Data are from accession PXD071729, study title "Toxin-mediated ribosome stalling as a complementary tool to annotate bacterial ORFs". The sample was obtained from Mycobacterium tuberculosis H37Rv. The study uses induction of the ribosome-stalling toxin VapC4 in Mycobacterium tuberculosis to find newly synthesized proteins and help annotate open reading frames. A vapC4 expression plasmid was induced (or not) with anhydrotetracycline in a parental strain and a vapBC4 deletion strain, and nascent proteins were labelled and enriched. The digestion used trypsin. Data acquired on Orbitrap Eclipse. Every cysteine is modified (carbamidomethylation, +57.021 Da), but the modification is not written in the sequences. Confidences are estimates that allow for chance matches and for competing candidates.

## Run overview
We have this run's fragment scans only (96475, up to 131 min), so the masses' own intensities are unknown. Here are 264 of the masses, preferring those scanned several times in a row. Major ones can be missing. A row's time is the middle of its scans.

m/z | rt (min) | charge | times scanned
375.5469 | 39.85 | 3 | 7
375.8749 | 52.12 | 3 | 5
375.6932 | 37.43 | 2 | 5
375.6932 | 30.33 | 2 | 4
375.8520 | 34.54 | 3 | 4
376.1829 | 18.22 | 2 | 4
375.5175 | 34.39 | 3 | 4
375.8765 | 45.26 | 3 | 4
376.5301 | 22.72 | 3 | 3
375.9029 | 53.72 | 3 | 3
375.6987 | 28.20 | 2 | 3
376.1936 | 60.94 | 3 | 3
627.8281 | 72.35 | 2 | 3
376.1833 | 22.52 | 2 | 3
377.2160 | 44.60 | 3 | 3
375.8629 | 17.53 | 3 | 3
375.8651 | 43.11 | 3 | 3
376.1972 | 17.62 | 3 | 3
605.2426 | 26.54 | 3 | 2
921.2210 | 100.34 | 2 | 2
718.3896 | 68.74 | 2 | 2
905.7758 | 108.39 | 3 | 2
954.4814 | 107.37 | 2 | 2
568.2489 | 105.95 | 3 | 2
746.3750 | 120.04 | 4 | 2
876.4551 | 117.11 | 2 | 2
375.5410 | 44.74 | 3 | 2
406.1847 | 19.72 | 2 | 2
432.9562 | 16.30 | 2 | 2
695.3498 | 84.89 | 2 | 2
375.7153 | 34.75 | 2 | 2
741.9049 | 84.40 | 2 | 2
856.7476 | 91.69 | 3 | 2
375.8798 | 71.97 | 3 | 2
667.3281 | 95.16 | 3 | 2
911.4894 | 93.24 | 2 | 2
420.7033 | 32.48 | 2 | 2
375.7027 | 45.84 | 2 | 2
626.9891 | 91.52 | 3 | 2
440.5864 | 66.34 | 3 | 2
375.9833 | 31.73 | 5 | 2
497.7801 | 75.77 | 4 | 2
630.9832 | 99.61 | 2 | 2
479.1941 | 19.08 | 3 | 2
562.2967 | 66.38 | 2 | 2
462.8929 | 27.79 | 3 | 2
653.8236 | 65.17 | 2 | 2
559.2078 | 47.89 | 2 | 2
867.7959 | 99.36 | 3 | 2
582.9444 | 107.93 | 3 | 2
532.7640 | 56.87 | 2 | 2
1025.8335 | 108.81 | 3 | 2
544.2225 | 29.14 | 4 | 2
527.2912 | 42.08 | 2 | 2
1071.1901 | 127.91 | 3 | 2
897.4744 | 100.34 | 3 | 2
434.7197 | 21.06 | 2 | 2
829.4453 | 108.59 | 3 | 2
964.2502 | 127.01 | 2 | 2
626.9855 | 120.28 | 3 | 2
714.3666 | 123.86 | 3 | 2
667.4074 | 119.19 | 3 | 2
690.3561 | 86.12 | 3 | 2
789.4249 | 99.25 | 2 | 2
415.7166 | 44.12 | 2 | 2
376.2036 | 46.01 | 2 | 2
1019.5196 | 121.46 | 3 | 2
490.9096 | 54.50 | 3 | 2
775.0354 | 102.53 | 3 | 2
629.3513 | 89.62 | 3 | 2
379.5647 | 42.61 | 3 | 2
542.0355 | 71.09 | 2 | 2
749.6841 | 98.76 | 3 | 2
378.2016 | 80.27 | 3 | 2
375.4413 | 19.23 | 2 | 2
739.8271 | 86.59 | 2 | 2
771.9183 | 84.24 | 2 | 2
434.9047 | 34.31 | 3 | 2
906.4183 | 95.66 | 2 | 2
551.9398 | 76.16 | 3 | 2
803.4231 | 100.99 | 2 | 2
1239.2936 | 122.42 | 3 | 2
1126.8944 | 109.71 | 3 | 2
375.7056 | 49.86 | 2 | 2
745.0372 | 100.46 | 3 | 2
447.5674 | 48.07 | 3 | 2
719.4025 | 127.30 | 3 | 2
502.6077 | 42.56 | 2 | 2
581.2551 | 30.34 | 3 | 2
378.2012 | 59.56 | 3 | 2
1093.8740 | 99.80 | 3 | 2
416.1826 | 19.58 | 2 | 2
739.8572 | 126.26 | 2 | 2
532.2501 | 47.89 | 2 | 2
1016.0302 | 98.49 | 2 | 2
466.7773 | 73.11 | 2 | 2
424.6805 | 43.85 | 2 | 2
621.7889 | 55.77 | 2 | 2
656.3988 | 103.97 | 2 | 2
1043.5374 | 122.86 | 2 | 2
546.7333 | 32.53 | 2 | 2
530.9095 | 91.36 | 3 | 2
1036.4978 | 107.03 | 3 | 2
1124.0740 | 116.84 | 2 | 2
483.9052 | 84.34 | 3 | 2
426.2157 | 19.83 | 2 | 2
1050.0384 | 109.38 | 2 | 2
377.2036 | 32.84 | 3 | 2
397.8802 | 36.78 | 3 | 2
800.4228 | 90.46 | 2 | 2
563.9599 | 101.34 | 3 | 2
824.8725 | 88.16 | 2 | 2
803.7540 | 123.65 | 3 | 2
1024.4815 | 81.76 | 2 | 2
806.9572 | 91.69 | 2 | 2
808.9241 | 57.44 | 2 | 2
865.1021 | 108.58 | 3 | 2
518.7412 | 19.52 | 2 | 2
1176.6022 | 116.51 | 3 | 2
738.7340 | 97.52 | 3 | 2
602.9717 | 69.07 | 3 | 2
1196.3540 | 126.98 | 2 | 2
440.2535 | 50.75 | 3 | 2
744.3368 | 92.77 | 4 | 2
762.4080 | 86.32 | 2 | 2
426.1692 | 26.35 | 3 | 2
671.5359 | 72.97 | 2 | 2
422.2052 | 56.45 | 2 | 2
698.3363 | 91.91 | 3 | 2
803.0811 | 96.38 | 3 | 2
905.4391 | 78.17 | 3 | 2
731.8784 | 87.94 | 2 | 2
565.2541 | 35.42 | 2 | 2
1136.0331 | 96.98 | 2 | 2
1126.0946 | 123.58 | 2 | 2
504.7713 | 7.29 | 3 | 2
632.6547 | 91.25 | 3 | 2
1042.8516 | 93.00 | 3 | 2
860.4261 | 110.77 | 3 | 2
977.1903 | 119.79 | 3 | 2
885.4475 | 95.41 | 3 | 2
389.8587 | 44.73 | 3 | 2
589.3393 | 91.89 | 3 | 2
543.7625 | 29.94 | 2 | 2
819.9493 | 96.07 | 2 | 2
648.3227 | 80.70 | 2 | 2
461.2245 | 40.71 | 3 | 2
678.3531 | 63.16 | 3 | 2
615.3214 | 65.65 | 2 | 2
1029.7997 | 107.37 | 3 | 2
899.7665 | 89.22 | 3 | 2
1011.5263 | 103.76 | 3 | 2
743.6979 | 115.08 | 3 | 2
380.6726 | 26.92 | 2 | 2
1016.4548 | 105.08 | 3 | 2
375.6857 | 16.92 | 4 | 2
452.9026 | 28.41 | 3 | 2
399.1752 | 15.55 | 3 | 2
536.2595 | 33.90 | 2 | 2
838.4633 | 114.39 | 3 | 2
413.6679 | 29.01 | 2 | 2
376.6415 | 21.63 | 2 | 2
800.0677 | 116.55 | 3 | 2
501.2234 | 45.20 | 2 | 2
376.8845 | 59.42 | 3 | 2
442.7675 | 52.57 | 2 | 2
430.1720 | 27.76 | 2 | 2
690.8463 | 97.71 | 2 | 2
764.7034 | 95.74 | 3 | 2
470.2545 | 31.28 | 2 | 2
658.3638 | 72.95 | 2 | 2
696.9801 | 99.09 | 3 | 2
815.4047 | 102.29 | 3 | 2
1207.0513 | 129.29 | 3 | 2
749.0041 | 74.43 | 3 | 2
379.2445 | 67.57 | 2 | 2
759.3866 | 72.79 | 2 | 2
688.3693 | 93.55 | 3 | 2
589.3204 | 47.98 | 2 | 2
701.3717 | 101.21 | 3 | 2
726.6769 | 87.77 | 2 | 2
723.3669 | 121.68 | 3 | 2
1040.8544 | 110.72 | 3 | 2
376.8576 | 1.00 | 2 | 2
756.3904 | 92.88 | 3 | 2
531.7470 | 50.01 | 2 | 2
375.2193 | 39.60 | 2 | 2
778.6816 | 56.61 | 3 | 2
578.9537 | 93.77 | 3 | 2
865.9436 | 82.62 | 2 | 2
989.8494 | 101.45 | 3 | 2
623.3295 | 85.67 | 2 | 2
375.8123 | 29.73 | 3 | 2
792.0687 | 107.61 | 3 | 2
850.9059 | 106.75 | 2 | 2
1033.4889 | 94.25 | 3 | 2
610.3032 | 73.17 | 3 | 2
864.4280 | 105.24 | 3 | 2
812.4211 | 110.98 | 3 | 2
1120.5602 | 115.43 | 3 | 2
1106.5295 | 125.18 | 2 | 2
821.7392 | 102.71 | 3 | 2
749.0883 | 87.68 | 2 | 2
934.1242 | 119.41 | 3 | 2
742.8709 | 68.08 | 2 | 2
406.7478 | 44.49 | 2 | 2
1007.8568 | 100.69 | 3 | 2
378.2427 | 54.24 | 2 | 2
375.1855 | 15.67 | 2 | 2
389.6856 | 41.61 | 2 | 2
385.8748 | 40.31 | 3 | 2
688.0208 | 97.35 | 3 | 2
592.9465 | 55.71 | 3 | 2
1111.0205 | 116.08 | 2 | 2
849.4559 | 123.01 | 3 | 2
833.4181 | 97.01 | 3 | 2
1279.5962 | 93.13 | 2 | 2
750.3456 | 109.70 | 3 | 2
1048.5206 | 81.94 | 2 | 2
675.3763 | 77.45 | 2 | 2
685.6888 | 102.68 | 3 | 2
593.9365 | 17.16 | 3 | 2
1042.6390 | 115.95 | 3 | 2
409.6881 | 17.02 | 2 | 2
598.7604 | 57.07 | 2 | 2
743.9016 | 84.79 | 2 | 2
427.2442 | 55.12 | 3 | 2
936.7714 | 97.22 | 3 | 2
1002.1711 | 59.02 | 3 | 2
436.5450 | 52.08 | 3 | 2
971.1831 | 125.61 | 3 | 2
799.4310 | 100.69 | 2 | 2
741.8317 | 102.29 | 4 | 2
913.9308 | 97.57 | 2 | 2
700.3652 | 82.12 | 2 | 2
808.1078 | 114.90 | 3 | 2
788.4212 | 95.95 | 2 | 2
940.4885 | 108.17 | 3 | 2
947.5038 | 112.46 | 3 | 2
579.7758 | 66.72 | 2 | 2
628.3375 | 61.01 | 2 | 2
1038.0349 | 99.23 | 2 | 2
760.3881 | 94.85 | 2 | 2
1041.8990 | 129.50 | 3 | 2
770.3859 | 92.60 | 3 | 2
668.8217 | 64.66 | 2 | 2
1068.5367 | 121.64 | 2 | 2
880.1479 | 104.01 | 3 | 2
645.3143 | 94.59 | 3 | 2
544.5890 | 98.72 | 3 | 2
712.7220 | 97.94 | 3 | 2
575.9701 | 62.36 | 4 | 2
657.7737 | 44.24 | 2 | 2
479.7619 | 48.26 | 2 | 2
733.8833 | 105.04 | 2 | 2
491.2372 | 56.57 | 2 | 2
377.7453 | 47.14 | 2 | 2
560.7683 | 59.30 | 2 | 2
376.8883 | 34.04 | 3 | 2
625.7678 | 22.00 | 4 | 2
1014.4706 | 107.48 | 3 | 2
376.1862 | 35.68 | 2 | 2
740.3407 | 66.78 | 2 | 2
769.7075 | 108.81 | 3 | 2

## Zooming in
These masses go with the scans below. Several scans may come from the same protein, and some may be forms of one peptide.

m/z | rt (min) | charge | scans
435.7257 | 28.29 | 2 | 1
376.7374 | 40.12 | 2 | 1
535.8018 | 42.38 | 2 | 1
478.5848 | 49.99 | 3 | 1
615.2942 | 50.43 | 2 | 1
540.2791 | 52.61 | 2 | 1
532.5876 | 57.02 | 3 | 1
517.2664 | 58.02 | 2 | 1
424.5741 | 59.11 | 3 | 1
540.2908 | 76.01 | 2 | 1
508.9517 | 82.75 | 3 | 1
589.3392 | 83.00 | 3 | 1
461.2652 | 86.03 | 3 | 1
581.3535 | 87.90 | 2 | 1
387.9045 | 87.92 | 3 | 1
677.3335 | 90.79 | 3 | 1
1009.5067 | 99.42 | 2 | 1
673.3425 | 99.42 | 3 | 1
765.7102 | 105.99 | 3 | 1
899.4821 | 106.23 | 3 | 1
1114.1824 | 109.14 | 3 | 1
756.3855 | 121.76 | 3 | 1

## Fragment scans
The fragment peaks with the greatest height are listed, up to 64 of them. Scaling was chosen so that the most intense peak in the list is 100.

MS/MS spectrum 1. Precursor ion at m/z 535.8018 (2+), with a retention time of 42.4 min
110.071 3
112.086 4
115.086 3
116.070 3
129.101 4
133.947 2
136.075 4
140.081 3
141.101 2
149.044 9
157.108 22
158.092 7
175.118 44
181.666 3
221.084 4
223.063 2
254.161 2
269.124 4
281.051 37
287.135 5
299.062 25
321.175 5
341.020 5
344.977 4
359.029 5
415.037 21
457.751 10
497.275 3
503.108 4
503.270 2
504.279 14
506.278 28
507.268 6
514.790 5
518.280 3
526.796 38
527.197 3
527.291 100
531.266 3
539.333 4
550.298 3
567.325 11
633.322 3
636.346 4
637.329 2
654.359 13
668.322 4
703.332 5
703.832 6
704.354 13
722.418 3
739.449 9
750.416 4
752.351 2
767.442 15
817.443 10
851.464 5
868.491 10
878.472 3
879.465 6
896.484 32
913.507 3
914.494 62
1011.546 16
Candidate: RPLAESLER
ID confidence: 99%
Runners-up: n/a
Peaks accounted for: 527.291 = precursor-NH3++, 914.494 = y8, 175.118 = y1, 526.796 = precursor-H2O++, 896.484 = b8, 157.108 = y1-H2O, 767.442 = b7, 504.279 = y4, 704.354 = y6, 654.359 = b6, 567.325 = b5, 817.443 = y7, 868.491 = a8, 457.751 = y8++, 739.449 = a7, 158.092 = y1-NH3, 879.465 = b8-NH3, 287.135 = y2-NH3, 112.086 = imm. R-NH3, 750.416 = b7-NH3, 636.346 = b6-H2O, 539.333 = a5, 550.298 = b5-NH3, 878.472 = b8-H2O, 633.322 = y5, 254.161 = b2, 637.329 = b6-NH3

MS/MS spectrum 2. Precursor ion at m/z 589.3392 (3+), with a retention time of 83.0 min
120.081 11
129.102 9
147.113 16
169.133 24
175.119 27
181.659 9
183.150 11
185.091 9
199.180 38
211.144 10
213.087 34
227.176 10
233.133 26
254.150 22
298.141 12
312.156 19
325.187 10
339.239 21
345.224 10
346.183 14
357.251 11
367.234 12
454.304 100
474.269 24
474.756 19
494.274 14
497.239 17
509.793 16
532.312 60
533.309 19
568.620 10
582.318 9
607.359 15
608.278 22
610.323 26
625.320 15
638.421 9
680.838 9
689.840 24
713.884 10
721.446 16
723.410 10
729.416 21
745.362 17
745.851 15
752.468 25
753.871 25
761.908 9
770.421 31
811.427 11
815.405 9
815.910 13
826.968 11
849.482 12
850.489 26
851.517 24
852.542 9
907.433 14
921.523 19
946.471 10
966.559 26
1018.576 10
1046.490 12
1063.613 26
Candidate: LLINRPAMQPVDLTGK
ID confidence: 65%
Runners-up: n/a
Peaks accounted for: 454.304 = b4, 199.180 = a2, 770.421 = y14++, 729.416 = y7, 312.156 = internal PVD, 147.113 = y1, 826.968 = y15++, 713.884 = y13++, 227.176 = b2, 325.187 = internal QPV, 345.224 = b6-H2O++, 129.102 = y1-H2O, 761.908 = y14-NH3++

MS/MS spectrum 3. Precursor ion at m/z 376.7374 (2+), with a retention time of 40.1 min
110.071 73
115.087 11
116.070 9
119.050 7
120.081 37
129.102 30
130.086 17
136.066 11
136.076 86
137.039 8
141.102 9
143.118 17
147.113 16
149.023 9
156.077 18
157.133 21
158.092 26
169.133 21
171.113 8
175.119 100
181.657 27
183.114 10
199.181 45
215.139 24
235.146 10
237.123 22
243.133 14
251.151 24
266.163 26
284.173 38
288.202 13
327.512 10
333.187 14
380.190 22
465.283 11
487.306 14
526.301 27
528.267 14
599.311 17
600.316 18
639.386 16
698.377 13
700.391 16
Candidate: unassigned

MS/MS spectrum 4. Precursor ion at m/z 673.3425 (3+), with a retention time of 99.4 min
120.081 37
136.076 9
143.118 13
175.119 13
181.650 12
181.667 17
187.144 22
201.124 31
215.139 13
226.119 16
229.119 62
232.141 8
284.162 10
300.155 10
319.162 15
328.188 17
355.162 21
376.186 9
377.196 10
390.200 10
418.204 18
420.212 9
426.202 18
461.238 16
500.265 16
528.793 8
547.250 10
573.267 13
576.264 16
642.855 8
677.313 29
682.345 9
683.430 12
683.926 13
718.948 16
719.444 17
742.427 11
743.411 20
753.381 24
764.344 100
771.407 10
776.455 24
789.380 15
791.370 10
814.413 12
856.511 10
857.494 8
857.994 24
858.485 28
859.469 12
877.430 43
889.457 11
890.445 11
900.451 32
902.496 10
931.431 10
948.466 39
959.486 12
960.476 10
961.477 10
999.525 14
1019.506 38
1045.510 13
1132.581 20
Candidate: VEVPQEAFVAALSTDAAGDK
ID confidence: 99%
Runners-up: n/a
Peaks accounted for: 764.344 = y8, 229.119 = b2, 877.430 = y9, 948.466 = y10, 1019.506 = y11, 120.081 = imm. F, 900.451 = b8, 201.124 = a2, 677.313 = y7, 753.381 = b7, 355.162 = internal PQE, 426.202 = internal PQEA, 328.188 = b3, 226.119 = internal PQ, 576.264 = y6, 461.238 = y5, 319.162 = y3, 999.525 = b9, 573.267 = internal PQEAF, 931.431 = y10-NH3, 390.200 = y4, 682.345 = b6
Probably co-isolated: TIAQTVGEGVVAVELEGEGR, charge 3, m/z 672.02; its peaks: 175.119 = y1, 215.139 = b2, 232.141 = y2, 418.204 = y4, 547.250 = y5, 789.380 = y7, 959.486 = y9

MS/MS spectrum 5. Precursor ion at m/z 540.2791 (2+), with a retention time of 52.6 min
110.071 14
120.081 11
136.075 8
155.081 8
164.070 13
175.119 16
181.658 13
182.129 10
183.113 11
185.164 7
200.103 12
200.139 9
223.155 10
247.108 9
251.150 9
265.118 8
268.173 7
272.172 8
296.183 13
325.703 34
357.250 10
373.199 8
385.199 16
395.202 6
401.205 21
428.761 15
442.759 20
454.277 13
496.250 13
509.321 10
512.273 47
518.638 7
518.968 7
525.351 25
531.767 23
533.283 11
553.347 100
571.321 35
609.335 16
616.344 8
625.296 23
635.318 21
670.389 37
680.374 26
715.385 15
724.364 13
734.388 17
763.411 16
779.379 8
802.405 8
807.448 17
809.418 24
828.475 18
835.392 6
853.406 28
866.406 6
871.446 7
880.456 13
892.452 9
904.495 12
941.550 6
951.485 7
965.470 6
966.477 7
Candidate: GAAAEALTGYR
ID confidence: 99%
Runners-up: n/a
Peaks accounted for: 680.374 = y6, 809.418 = y7, 531.767 = precursor-NH3++, 175.119 = y1, 609.335 = y5, 880.456 = y8, 724.364 = b9-H2O, 496.250 = y4, 200.103 = b3, 136.075 = imm. Y, 951.485 = y9, 395.202 = y3

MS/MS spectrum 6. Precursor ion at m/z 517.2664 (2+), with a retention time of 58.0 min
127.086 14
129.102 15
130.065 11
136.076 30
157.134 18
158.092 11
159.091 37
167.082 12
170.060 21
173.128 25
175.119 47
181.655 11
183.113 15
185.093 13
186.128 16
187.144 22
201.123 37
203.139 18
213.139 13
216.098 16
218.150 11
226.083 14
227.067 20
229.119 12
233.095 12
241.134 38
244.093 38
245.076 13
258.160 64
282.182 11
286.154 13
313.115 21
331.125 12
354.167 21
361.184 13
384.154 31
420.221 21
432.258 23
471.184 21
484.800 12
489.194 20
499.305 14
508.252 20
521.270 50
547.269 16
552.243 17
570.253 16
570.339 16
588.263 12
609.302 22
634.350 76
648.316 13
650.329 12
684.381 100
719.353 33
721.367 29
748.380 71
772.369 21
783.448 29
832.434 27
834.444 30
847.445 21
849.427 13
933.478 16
Candidate: WVNALM[Oxidation]QR
ID confidence: 90%
Runners-up: n/a
Peaks accounted for: 684.381 = y6-CH4SO, 748.380 = y6, 258.160 = a2, 175.119 = y1, 159.091 = imm. W, 783.448 = y7-CH4SO, 847.445 = y7, 508.252 = precursor-H2O++, 570.339 = y5-CH4SO, 286.154 = b2, 158.092 = y1-NH3

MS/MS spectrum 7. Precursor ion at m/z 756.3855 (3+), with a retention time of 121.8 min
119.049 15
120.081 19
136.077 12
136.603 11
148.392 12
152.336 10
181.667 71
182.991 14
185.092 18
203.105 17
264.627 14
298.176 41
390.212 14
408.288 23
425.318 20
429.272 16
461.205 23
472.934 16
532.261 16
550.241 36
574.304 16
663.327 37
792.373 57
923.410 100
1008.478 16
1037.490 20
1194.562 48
Candidate: TTIIAPSEFIGTIMELCQSR
ID confidence: 90%
Runners-up: n/a
Peaks accounted for: 923.410 = y7, 792.373 = y6, 1194.562 = y10, 298.176 = b3-H2O, 663.327 = y5, 550.241 = y4, 461.205 = internal PSEF, 120.081 = imm. F, 185.092 = b2-H2O, 203.105 = b2, 429.272 = b4, 390.212 = y3

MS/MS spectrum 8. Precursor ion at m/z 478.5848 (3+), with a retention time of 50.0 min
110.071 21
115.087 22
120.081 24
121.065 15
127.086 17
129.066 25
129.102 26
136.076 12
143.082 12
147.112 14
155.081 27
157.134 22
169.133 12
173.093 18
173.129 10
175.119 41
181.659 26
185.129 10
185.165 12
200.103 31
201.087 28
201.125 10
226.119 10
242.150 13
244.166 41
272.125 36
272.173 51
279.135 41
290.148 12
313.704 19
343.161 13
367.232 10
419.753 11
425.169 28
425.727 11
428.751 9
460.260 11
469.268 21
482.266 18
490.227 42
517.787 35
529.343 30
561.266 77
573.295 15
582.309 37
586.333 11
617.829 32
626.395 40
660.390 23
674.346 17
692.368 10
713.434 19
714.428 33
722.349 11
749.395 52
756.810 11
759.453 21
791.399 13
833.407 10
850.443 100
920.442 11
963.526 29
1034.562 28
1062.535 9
Relative to scan 5, the neutral mass is about 354.19 Da heavier. The peaks in common include that scan's b3. Moved by the same mass: scan 5's y3 to 749.395 (y6 here), y4 to 850.443 (y7 here), y5 to 963.526 (y8 here), y6 to 1034.562 (y9 here).
Candidate: GAAAEALTGYREPK
ID confidence: 99%
Runners-up: n/a
Peaks accounted for: 850.443 = y7, 749.395 = y6, 244.166 = y2, 582.309 = y10++, 272.125 = internal AAE, 517.787 = y9++, 617.829 = y11++, 200.103 = b3, 963.526 = y8, 1034.562 = y9, 129.102 = y1-H2O, 129.066 = b2, 482.266 = y8++, 573.295 = y10-H2O++, 147.112 = y1, 343.161 = internal AAAE, 136.076 = imm. Y, 425.727 = y7++, 692.368 = y5, 833.407 = y7-NH3

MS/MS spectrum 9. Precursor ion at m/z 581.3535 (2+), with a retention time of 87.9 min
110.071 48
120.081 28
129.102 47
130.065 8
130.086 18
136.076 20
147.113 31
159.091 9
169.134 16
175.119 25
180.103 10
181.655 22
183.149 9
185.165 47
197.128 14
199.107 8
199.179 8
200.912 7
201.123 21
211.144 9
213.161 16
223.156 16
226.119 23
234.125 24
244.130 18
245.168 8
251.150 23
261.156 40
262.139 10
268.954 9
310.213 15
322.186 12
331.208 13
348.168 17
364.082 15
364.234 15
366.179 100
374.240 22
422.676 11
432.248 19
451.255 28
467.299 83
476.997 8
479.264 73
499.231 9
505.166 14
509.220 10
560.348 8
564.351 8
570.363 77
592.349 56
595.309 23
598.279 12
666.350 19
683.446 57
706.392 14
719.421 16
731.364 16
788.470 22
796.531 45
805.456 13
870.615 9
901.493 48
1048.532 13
Candidate: DLHIIPVLNK
ID confidence: 99%
Runners-up: n/a
Peaks accounted for: 366.179 = b3, 467.299 = y8++, 570.363 = y5, 479.264 = b4, 683.446 = y6, 592.349 = b5, 110.071 = imm. H, 129.102 = y1-H2O, 185.165 = internal VL-CO, 796.531 = y7, 261.156 = y2, 147.113 = y1, 251.150 = internal LH, 788.470 = b7, 374.240 = y3, 201.123 = a2, 244.130 = y2-NH3, 130.086 = y1-NH3, 348.168 = b3-H2O, 223.156 = internal LH-CO, 169.134 = internal PV-CO, 213.161 = internal VL, 364.234 = internal LHI, 310.213 = internal IPV, 197.128 = internal PV, 211.144 = internal IP, 183.149 = internal IP-CO, 564.351 = a5

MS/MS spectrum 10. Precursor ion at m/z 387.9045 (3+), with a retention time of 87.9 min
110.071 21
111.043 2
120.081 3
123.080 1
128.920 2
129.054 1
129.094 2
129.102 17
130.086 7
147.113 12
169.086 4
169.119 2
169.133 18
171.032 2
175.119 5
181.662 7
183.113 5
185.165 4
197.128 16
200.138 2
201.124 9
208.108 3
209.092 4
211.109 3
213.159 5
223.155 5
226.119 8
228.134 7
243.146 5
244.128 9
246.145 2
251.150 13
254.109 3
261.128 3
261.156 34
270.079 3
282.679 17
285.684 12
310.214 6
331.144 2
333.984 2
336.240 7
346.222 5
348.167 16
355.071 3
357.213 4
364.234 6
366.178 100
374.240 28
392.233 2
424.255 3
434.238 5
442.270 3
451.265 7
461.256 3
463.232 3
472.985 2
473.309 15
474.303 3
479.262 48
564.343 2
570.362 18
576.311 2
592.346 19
The same neutral mass as scan 9, in a different charge state and at about the same time. Shared peaks include that scan's b3, b4, b5, y1, y2, y3 and y5.
Candidate: DLHIIPVLNK
ID confidence: 99%
Runners-up: n/a
Peaks accounted for: 366.178 = b3, 479.262 = b4, 261.156 = y2, 374.240 = y3, 110.071 = imm. H, 592.346 = b5, 570.362 = y5, 169.133 = internal PV-CO, 129.102 = y1-H2O, 197.128 = internal PV, 348.167 = b3-H2O, 473.309 = y4, 251.150 = internal LH, 147.113 = y1, 285.684 = y5++, 201.124 = a2, 244.128 = y2-NH3, 228.134 = internal LN, 130.086 = y1-NH3, 451.265 = a4, 310.214 = internal IPV, 364.234 = internal LHI, 243.146 = y2-H2O, 223.155 = internal LH-CO, 213.159 = internal VL, 357.213 = y3-NH3, 185.165 = internal VL-CO, 461.256 = b4-H2O, 442.270 = b8-H2O++, 211.109 = b2-H2O, 424.255 = internal PVLN, 200.138 = internal LN-CO

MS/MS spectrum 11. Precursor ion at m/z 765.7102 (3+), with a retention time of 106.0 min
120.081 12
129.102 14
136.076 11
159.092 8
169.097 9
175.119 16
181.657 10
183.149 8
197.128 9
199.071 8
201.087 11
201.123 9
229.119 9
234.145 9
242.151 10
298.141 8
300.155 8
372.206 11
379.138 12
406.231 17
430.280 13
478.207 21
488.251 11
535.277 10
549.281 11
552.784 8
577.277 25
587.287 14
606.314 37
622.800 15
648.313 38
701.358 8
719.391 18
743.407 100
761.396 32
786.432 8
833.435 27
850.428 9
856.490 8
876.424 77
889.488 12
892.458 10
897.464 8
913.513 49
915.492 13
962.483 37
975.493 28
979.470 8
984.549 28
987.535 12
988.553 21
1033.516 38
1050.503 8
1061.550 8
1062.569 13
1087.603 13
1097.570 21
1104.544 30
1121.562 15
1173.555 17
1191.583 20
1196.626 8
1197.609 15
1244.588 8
Candidate: AYDGLPALTAAEAAEWM[Oxidation]VTAAR at M+1
ID confidence: 55%
Runners-up: n/a
Peaks accounted for: 175.119 = y1, 1121.562 = y10, 136.076 = imm. Y, 850.428 = y7, 159.092 = imm. W, 1050.503 = y9, 979.470 = y8, 786.432 = y7-CH4SO

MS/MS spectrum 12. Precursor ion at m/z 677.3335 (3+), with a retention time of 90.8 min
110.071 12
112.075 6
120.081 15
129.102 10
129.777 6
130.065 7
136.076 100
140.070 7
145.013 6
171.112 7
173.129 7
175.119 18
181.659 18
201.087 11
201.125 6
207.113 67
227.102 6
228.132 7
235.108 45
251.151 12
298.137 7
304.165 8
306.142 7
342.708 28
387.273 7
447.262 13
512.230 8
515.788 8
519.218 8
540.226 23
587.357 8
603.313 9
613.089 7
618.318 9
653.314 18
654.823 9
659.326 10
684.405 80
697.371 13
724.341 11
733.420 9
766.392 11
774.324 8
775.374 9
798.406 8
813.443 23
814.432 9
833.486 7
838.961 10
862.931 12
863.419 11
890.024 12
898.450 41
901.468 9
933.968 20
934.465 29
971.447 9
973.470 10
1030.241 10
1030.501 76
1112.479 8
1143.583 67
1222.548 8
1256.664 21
Candidate: YAAEMAHIIGCEPAEVLR
ID confidence: 99%
Runners-up: n/a
Peaks accounted for: 136.076 = imm. Y, 684.405 = y6, 1030.501 = y9, 1143.583 = y10, 207.113 = a2, 235.108 = b2, 898.450 = y16++, 934.465 = y17++ isotope, 342.708 = y6++, 813.443 = y7, 1256.664 = y11, 933.968 = y17++, 175.119 = y1, 697.371 = y12++, 110.071 = imm. H, 862.931 = y15++, 251.151 = internal HI, 201.087 = internal AE, 973.470 = y8, 587.357 = y5, 798.406 = y14++, 774.324 = b7, 306.142 = b3, 387.273 = y3, 171.112 = internal IG, 227.102 = internal EP

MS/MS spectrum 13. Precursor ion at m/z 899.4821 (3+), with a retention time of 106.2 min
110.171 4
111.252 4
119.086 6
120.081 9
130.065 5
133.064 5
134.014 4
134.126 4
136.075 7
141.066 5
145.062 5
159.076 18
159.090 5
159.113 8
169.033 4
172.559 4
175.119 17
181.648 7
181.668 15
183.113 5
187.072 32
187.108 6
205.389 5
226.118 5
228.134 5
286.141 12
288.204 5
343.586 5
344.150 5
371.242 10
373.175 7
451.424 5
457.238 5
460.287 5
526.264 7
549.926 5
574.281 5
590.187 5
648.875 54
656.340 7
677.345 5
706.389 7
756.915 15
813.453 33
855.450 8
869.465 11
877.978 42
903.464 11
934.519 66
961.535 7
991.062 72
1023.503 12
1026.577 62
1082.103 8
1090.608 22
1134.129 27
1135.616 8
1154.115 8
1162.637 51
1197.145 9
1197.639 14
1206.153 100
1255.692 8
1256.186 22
Candidate: GEVSGSQALLELTDYAPLPVREPVR
ID confidence: 99%
Runners-up: n/a
Peaks accounted for: 1206.153 = y22++, 991.062 = y17++, 934.519 = y16++, 1026.577 = y18++, 648.875 = y11++, 1162.637 = y21++, 877.978 = y15++, 813.453 = y14++, 187.072 = b2, 1134.129 = y20++, 1256.186 = y23++ isotope, 1090.608 = y19++, 159.076 = a2, 175.119 = y1, 756.915 = y13++, 1197.639 = y22-NH3++, 286.141 = b3, 869.465 = y15-NH3++, 371.242 = y3, 1197.145 = y22-H2O++, 1082.103 = y19-NH3++, 1255.692 = y23++, 1154.115 = y21-NH3++, 159.113 = internal VS-CO, 136.075 = imm. Y, 373.175 = b4, 706.389 = y12++, 187.108 = internal VS, 145.062 = internal SG

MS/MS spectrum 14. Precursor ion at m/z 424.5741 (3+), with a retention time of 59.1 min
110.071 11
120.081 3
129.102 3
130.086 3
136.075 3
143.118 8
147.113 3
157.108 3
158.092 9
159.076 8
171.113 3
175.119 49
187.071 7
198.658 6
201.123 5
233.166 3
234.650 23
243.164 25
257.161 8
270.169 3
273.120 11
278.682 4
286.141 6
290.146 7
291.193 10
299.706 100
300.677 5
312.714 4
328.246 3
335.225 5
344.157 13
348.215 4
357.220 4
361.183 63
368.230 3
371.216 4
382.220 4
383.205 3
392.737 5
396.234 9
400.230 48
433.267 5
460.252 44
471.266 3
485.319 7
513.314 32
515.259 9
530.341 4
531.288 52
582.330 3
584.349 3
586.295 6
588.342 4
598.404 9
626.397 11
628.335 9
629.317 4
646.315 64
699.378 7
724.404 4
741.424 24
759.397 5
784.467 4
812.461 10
Candidate: RKDLLDAVADR
ID confidence: 99%
Runners-up: n/a
Peaks accounted for: 646.315 = y6, 361.183 = y3, 531.288 = y5, 175.119 = y1, 400.230 = b3, 460.252 = y4, 513.314 = b4, 741.424 = b6, 344.157 = y3-NH3, 273.120 = y2-NH3, 626.397 = b5, 812.461 = b7, 158.092 = y1-NH3, 598.404 = a5, 257.161 = b4++, 159.076 = internal DA-CO, 143.118 = internal AV-CO, 485.319 = a4, 187.071 = internal DA, 290.146 = y2, 286.141 = internal DAV, 759.397 = y7, 382.220 = b3-H2O, 371.216 = b6++, 784.467 = a7, 724.404 = b6-NH3, 157.108 = y1-H2O, 171.113 = internal AV, 383.205 = b3-NH3

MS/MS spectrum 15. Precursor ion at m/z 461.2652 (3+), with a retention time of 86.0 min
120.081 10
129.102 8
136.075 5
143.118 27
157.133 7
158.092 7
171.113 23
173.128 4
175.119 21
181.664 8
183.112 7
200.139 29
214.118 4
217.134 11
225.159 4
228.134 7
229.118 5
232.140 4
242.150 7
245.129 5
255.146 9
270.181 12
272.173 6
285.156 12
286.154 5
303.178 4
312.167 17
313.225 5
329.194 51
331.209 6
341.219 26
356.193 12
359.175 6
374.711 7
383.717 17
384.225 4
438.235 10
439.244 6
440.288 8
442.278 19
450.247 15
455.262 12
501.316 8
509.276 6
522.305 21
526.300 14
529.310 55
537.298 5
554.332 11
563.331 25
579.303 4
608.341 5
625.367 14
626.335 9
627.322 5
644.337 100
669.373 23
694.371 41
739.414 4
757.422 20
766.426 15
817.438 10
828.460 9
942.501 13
Candidate: VAVAVNALDSIGPR
ID confidence: 99%
Runners-up: n/a
Peaks accounted for: 644.337 = y6, 529.310 = y5, 329.194 = y3, 143.118 = a2, 341.219 = b4, 171.113 = b2, 175.119 = y1, 757.422 = y7, 442.278 = y4, 312.167 = y3-NH3, 625.367 = b7, 942.501 = y9, 455.262 = precursor-H2O+++, 270.181 = b3, 356.193 = internal AVNA, 285.156 = internal AVN, 554.332 = b6, 828.460 = y8, 255.146 = y2-NH3, 440.288 = b5, 158.092 = y1-NH3, 242.150 = internal AVA, 272.173 = y2, 313.225 = a4, 608.341 = b7-NH3, 229.118 = internal LD, 537.298 = b6-NH3, 214.118 = internal VN, 384.225 = internal VAVN, 739.414 = y7-H2O

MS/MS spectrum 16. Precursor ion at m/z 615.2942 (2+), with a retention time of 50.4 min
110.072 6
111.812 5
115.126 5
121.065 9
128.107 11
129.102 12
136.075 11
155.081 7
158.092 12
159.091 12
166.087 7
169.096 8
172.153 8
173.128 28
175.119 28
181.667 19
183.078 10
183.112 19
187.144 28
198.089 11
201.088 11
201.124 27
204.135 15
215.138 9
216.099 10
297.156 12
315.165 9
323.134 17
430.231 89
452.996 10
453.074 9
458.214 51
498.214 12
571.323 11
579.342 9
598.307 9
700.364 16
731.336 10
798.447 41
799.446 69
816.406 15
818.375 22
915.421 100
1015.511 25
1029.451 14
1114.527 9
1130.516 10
Candidate: VTNPSDWPEGK
ID confidence: 99%
Runners-up: n/a
Peaks accounted for: 915.421 = y8, 430.231 = y4, 458.214 = y8++, 173.128 = a2, 201.124 = b2, 818.375 = y7, 183.112 = b2-H2O, 204.135 = y2, 129.102 = y1-H2O, 159.091 = imm. W, 297.156 = b3-H2O, 198.089 = internal TN-H2O, 216.099 = internal TN, 731.336 = y6, 1130.516 = y10, 315.165 = b3

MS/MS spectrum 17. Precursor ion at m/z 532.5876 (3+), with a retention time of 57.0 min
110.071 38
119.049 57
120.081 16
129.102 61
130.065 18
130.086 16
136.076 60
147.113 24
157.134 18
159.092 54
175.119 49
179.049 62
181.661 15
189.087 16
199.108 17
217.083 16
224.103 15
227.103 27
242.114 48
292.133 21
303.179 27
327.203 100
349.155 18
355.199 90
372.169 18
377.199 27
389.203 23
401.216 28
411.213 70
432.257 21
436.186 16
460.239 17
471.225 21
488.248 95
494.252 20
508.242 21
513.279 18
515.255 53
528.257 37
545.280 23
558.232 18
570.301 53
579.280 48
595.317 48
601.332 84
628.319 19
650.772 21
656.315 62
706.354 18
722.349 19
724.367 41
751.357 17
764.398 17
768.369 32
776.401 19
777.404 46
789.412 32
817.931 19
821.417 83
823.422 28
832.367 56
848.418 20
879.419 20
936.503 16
Candidate: RGELGGM[Oxidation]DYLSPER
ID confidence: 99%
Runners-up: n/a
Peaks accounted for: 488.248 = y4, 601.332 = y5, 136.076 = imm. Y, 832.367 = b8, 570.301 = b6, 175.119 = y1, 768.369 = b8-CH4SO, 401.216 = y3, 471.225 = y4-NH3, 879.419 = y7, 513.279 = b5, 764.398 = y6
Probably co-isolated: AYHAMSSTHEANTM[Oxidation]AMMAR, charge 4, m/z 532.48; its peaks: 372.169 = b3, 377.199 = y3, 508.242 = y4, 579.280 = y5

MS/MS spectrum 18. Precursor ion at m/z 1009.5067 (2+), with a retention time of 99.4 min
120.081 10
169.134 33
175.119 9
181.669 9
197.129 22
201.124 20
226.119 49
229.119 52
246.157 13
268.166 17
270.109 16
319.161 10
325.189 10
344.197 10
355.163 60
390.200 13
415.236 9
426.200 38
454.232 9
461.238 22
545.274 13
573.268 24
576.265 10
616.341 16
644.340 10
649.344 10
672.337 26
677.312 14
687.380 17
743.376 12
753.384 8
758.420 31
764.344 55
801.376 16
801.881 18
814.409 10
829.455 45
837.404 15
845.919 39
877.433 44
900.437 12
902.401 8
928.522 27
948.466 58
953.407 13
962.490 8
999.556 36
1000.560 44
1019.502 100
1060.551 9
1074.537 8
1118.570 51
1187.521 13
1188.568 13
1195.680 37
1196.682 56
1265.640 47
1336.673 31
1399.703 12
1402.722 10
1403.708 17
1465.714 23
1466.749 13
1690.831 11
Same neutral mass as scan 4, in a different charge state and at about the same time. Shared peaks include that scan's y4, y5, y6, y7, y8, y9, y10 and y11.
Candidate: VEVPQEAFVAALSTDAAGDK
ID confidence: 99%
Runners-up: n/a
Peaks accounted for: 1019.502 = y11, 355.163 = internal PQE, 948.466 = y10, 764.344 = y8, 229.119 = b2, 1118.570 = y12, 226.119 = internal PQ, 1265.640 = y13, 877.433 = y9, 845.919 = y17++, 426.200 = internal PQEA, 169.134 = internal VP-CO, 1336.673 = y14, 672.337 = internal PQEAFV, 573.268 = internal PQEAF, 1465.714 = y15, 197.129 = internal VP, 461.238 = y5, 201.124 = a2, 837.404 = y17-NH3++, 677.312 = y7, 390.200 = y4, 1690.831 = y17, 319.161 = y3, 576.265 = y6, 120.081 = imm. F, 325.189 = internal VPQ, 454.232 = internal EVPQ, 753.384 = b7

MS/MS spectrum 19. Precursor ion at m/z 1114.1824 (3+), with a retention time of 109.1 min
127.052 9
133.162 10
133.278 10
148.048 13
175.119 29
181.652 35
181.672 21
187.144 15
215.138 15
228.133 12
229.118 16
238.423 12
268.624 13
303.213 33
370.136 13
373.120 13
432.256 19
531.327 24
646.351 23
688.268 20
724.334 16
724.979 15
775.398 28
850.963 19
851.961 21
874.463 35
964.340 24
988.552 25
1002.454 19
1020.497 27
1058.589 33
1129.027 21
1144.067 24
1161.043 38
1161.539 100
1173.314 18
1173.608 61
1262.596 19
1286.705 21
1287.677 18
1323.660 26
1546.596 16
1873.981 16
Candidate: ITGDGGTAM[Oxidation]SLPCDLSDM[Oxidation]EAIDALVEDVEKR
ID confidence: 90%
Runners-up: n/a
Peaks accounted for: 1161.539 = y20++ isotope, 1173.608 = y10, 1161.043 = y20++, 874.463 = y7, 303.213 = y2, 1058.589 = y9, 175.119 = y1, 775.398 = y6, 531.327 = y4, 646.351 = y5, 1286.705 = y11, 1002.454 = b11-H2O, 432.256 = y3, 187.144 = a2, 215.138 = b2, 373.120 = internal PCD

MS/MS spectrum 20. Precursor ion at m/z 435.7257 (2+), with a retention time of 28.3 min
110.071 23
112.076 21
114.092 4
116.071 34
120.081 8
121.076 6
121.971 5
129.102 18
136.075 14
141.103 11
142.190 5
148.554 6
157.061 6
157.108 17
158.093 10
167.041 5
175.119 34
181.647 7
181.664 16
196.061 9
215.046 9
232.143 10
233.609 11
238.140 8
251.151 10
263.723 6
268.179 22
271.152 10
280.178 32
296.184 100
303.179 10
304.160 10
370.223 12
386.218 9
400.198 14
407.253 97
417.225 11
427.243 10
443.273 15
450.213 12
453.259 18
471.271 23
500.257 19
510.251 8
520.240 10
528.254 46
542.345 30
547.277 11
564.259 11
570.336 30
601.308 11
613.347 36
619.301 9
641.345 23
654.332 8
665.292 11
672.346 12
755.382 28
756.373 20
Candidate: RNEQLNP
ID confidence: 98%
Runners-up: n/a
Peaks accounted for: 528.254 = b4, 613.347 = a5, 116.071 = y1, 755.382 = b6, 641.345 = b5, 500.257 = a4, 400.198 = b3, 271.152 = b2, 510.251 = b4-H2O
Probably co-isolated: RGGVTVATNM[Oxidation]AGR, charge 3, m/z 435.89; its peaks: 175.119 = y1, 232.143 = y2, 303.179 = y3, 370.223 = b4, 450.213 = y4, 471.271 = b5, 564.259 = y5, 570.336 = b6

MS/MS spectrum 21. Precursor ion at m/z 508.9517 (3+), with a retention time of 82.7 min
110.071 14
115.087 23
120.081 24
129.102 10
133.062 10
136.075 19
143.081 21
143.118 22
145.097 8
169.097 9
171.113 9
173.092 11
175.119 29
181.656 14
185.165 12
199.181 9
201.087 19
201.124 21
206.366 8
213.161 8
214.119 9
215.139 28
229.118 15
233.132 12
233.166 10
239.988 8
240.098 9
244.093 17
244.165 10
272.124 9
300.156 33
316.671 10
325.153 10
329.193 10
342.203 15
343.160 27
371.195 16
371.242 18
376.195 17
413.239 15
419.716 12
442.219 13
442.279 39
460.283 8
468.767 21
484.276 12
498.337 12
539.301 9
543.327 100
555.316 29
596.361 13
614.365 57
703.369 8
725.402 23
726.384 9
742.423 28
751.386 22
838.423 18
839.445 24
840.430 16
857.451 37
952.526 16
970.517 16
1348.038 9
Candidate: AAAEVLIDQATARPV
ID confidence: 99%
Runners-up: n/a
Peaks accounted for: 543.327 = y5, 614.365 = y6, 442.279 = y4, 857.451 = y8, 300.156 = internal AEV, 555.316 = b6, 215.139 = y2, 742.423 = y7, 343.160 = b4, 839.445 = y8-H2O, 725.402 = y7-NH3, 115.087 = a2, 143.081 = b2, 201.124 = internal EV-CO, 201.087 = internal AE, 371.242 = y3, 244.093 = internal DQ, 840.430 = y8-NH3, 371.195 = internal AAEV, 952.526 = y9-H2O, 229.118 = internal EV, 342.203 = internal EVL, 413.239 = internal AEVL, 596.361 = y6-H2O, 185.165 = internal VL-CO, 173.092 = internal AT, 325.153 = b4-H2O, 329.193 = internal TAR, 272.124 = internal AAE, 214.119 = b3, 213.161 = internal VL, 145.097 = internal AT-CO

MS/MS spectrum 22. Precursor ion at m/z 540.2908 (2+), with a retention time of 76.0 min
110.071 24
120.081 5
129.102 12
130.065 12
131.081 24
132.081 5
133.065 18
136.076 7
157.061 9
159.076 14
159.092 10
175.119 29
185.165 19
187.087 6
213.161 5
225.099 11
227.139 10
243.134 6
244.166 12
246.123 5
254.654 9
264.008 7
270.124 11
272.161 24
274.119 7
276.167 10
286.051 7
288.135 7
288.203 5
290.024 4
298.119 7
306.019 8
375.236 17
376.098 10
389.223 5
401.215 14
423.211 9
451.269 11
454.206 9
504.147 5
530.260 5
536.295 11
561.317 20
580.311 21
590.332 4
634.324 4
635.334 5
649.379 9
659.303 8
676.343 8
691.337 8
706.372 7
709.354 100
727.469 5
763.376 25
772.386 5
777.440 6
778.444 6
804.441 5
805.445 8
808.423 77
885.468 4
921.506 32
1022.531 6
Candidate: SALVEEYLR
ID confidence: 99%
Runners-up: n/a
Peaks accounted for: 709.354 = y5, 808.423 = y6, 921.506 = y7, 175.119 = y1, 272.161 = b3, 131.081 = a2, 580.311 = y4, 185.165 = internal LV-CO, 159.076 = b2, 244.166 = a3, 451.269 = y3, 691.337 = y5-H2O, 136.076 = imm. Y, 288.203 = y2, 213.161 = internal LV
Probably co-isolated: RHEILQLELLKPK, charge 3, m/z 539.67; its peaks: 423.211 = b3, 536.295 = b4, 649.379 = b5, 727.469 = y6, 777.440 = b6

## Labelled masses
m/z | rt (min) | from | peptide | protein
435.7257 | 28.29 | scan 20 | RNEQLNP | Rv0547c
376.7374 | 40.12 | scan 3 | not assigned | -
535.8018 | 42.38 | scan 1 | RPLAESLER | Rv0547c
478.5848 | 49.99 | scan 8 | GAAAEALTGYREPK | lepA
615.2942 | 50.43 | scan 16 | VTNPSDWPEGK | lepA
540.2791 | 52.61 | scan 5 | GAAAEALTGYR | lepA
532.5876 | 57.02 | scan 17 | RGELGGM[Oxidation]DYLSPER | lepA
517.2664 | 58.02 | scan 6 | WVNALM[Oxidation]QR | Rv0547c
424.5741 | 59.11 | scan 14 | RKDLLDAVADR | Rv0547c
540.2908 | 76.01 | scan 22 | SALVEEYLR | Probable transcriptional regulatory protein (Probably TetR/AcrR-family) (O53323)
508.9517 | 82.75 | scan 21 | AAAEVLIDQATARPV | Probable transcriptional regulatory protein (Probably TetR/AcrR-family) (O53323)
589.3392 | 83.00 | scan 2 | LLINRPAMQPVDLTGK (uncertain) | Rv0547c, if the peptide is right
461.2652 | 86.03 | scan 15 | VAVAVNALDSIGPR | Rv0547c
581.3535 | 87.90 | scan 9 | DLHIIPVLNK | lepA
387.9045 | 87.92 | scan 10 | DLHIIPVLNK | lepA
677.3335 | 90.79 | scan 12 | YAAEMAHIIGCEPAEVLR | lepA
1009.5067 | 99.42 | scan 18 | VEVPQEAFVAALSTDAAGDK | lepA
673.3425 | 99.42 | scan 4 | VEVPQEAFVAALSTDAAGDK | lepA
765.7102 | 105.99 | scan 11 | AYDGLPALTAAEAAEWM[Oxidation]VTAAR at M+1 (uncertain) | Rv0547c, if the peptide is right
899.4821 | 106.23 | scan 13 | GEVSGSQALLELTDYAPLPVREPVR | DUF2470 domain-containing protein (P96239)
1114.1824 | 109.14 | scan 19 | ITGDGGTAM[Oxidation]SLPCDLSDM[Oxidation]EAIDALVEDVEKR | Rv0547c
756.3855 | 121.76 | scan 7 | TTIIAPSEFIGTIMELCQSR | lepA

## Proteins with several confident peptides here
- Scans 1, 6, 14, 15, 19 and 20: 6 peptides of Fatty acyl-CoA reductase Rv0547c (Rv0547c, O06413). These scans cover residues 73-114, 131-139 and 266-294 of its 294 residues. Scans 2 and 11 may belong here too.
- Scans 4, 5, 7, 8, 9, 10, 12, 16, 17 and 18: 8 peptides of Elongation factor 4 (lepA, P9WK97). These scans cover residues 170-179, 190-207, 329-342, 434-444, 455-488 and 631-650 of its 653 residues.
- Scans 21 and 22: 2 peptides of Probable transcriptional regulatory protein (Probably TetR/AcrR-family) (Rv3173c, O53323). These scans cover residues 62-70 and 186-200 of its 200 residues.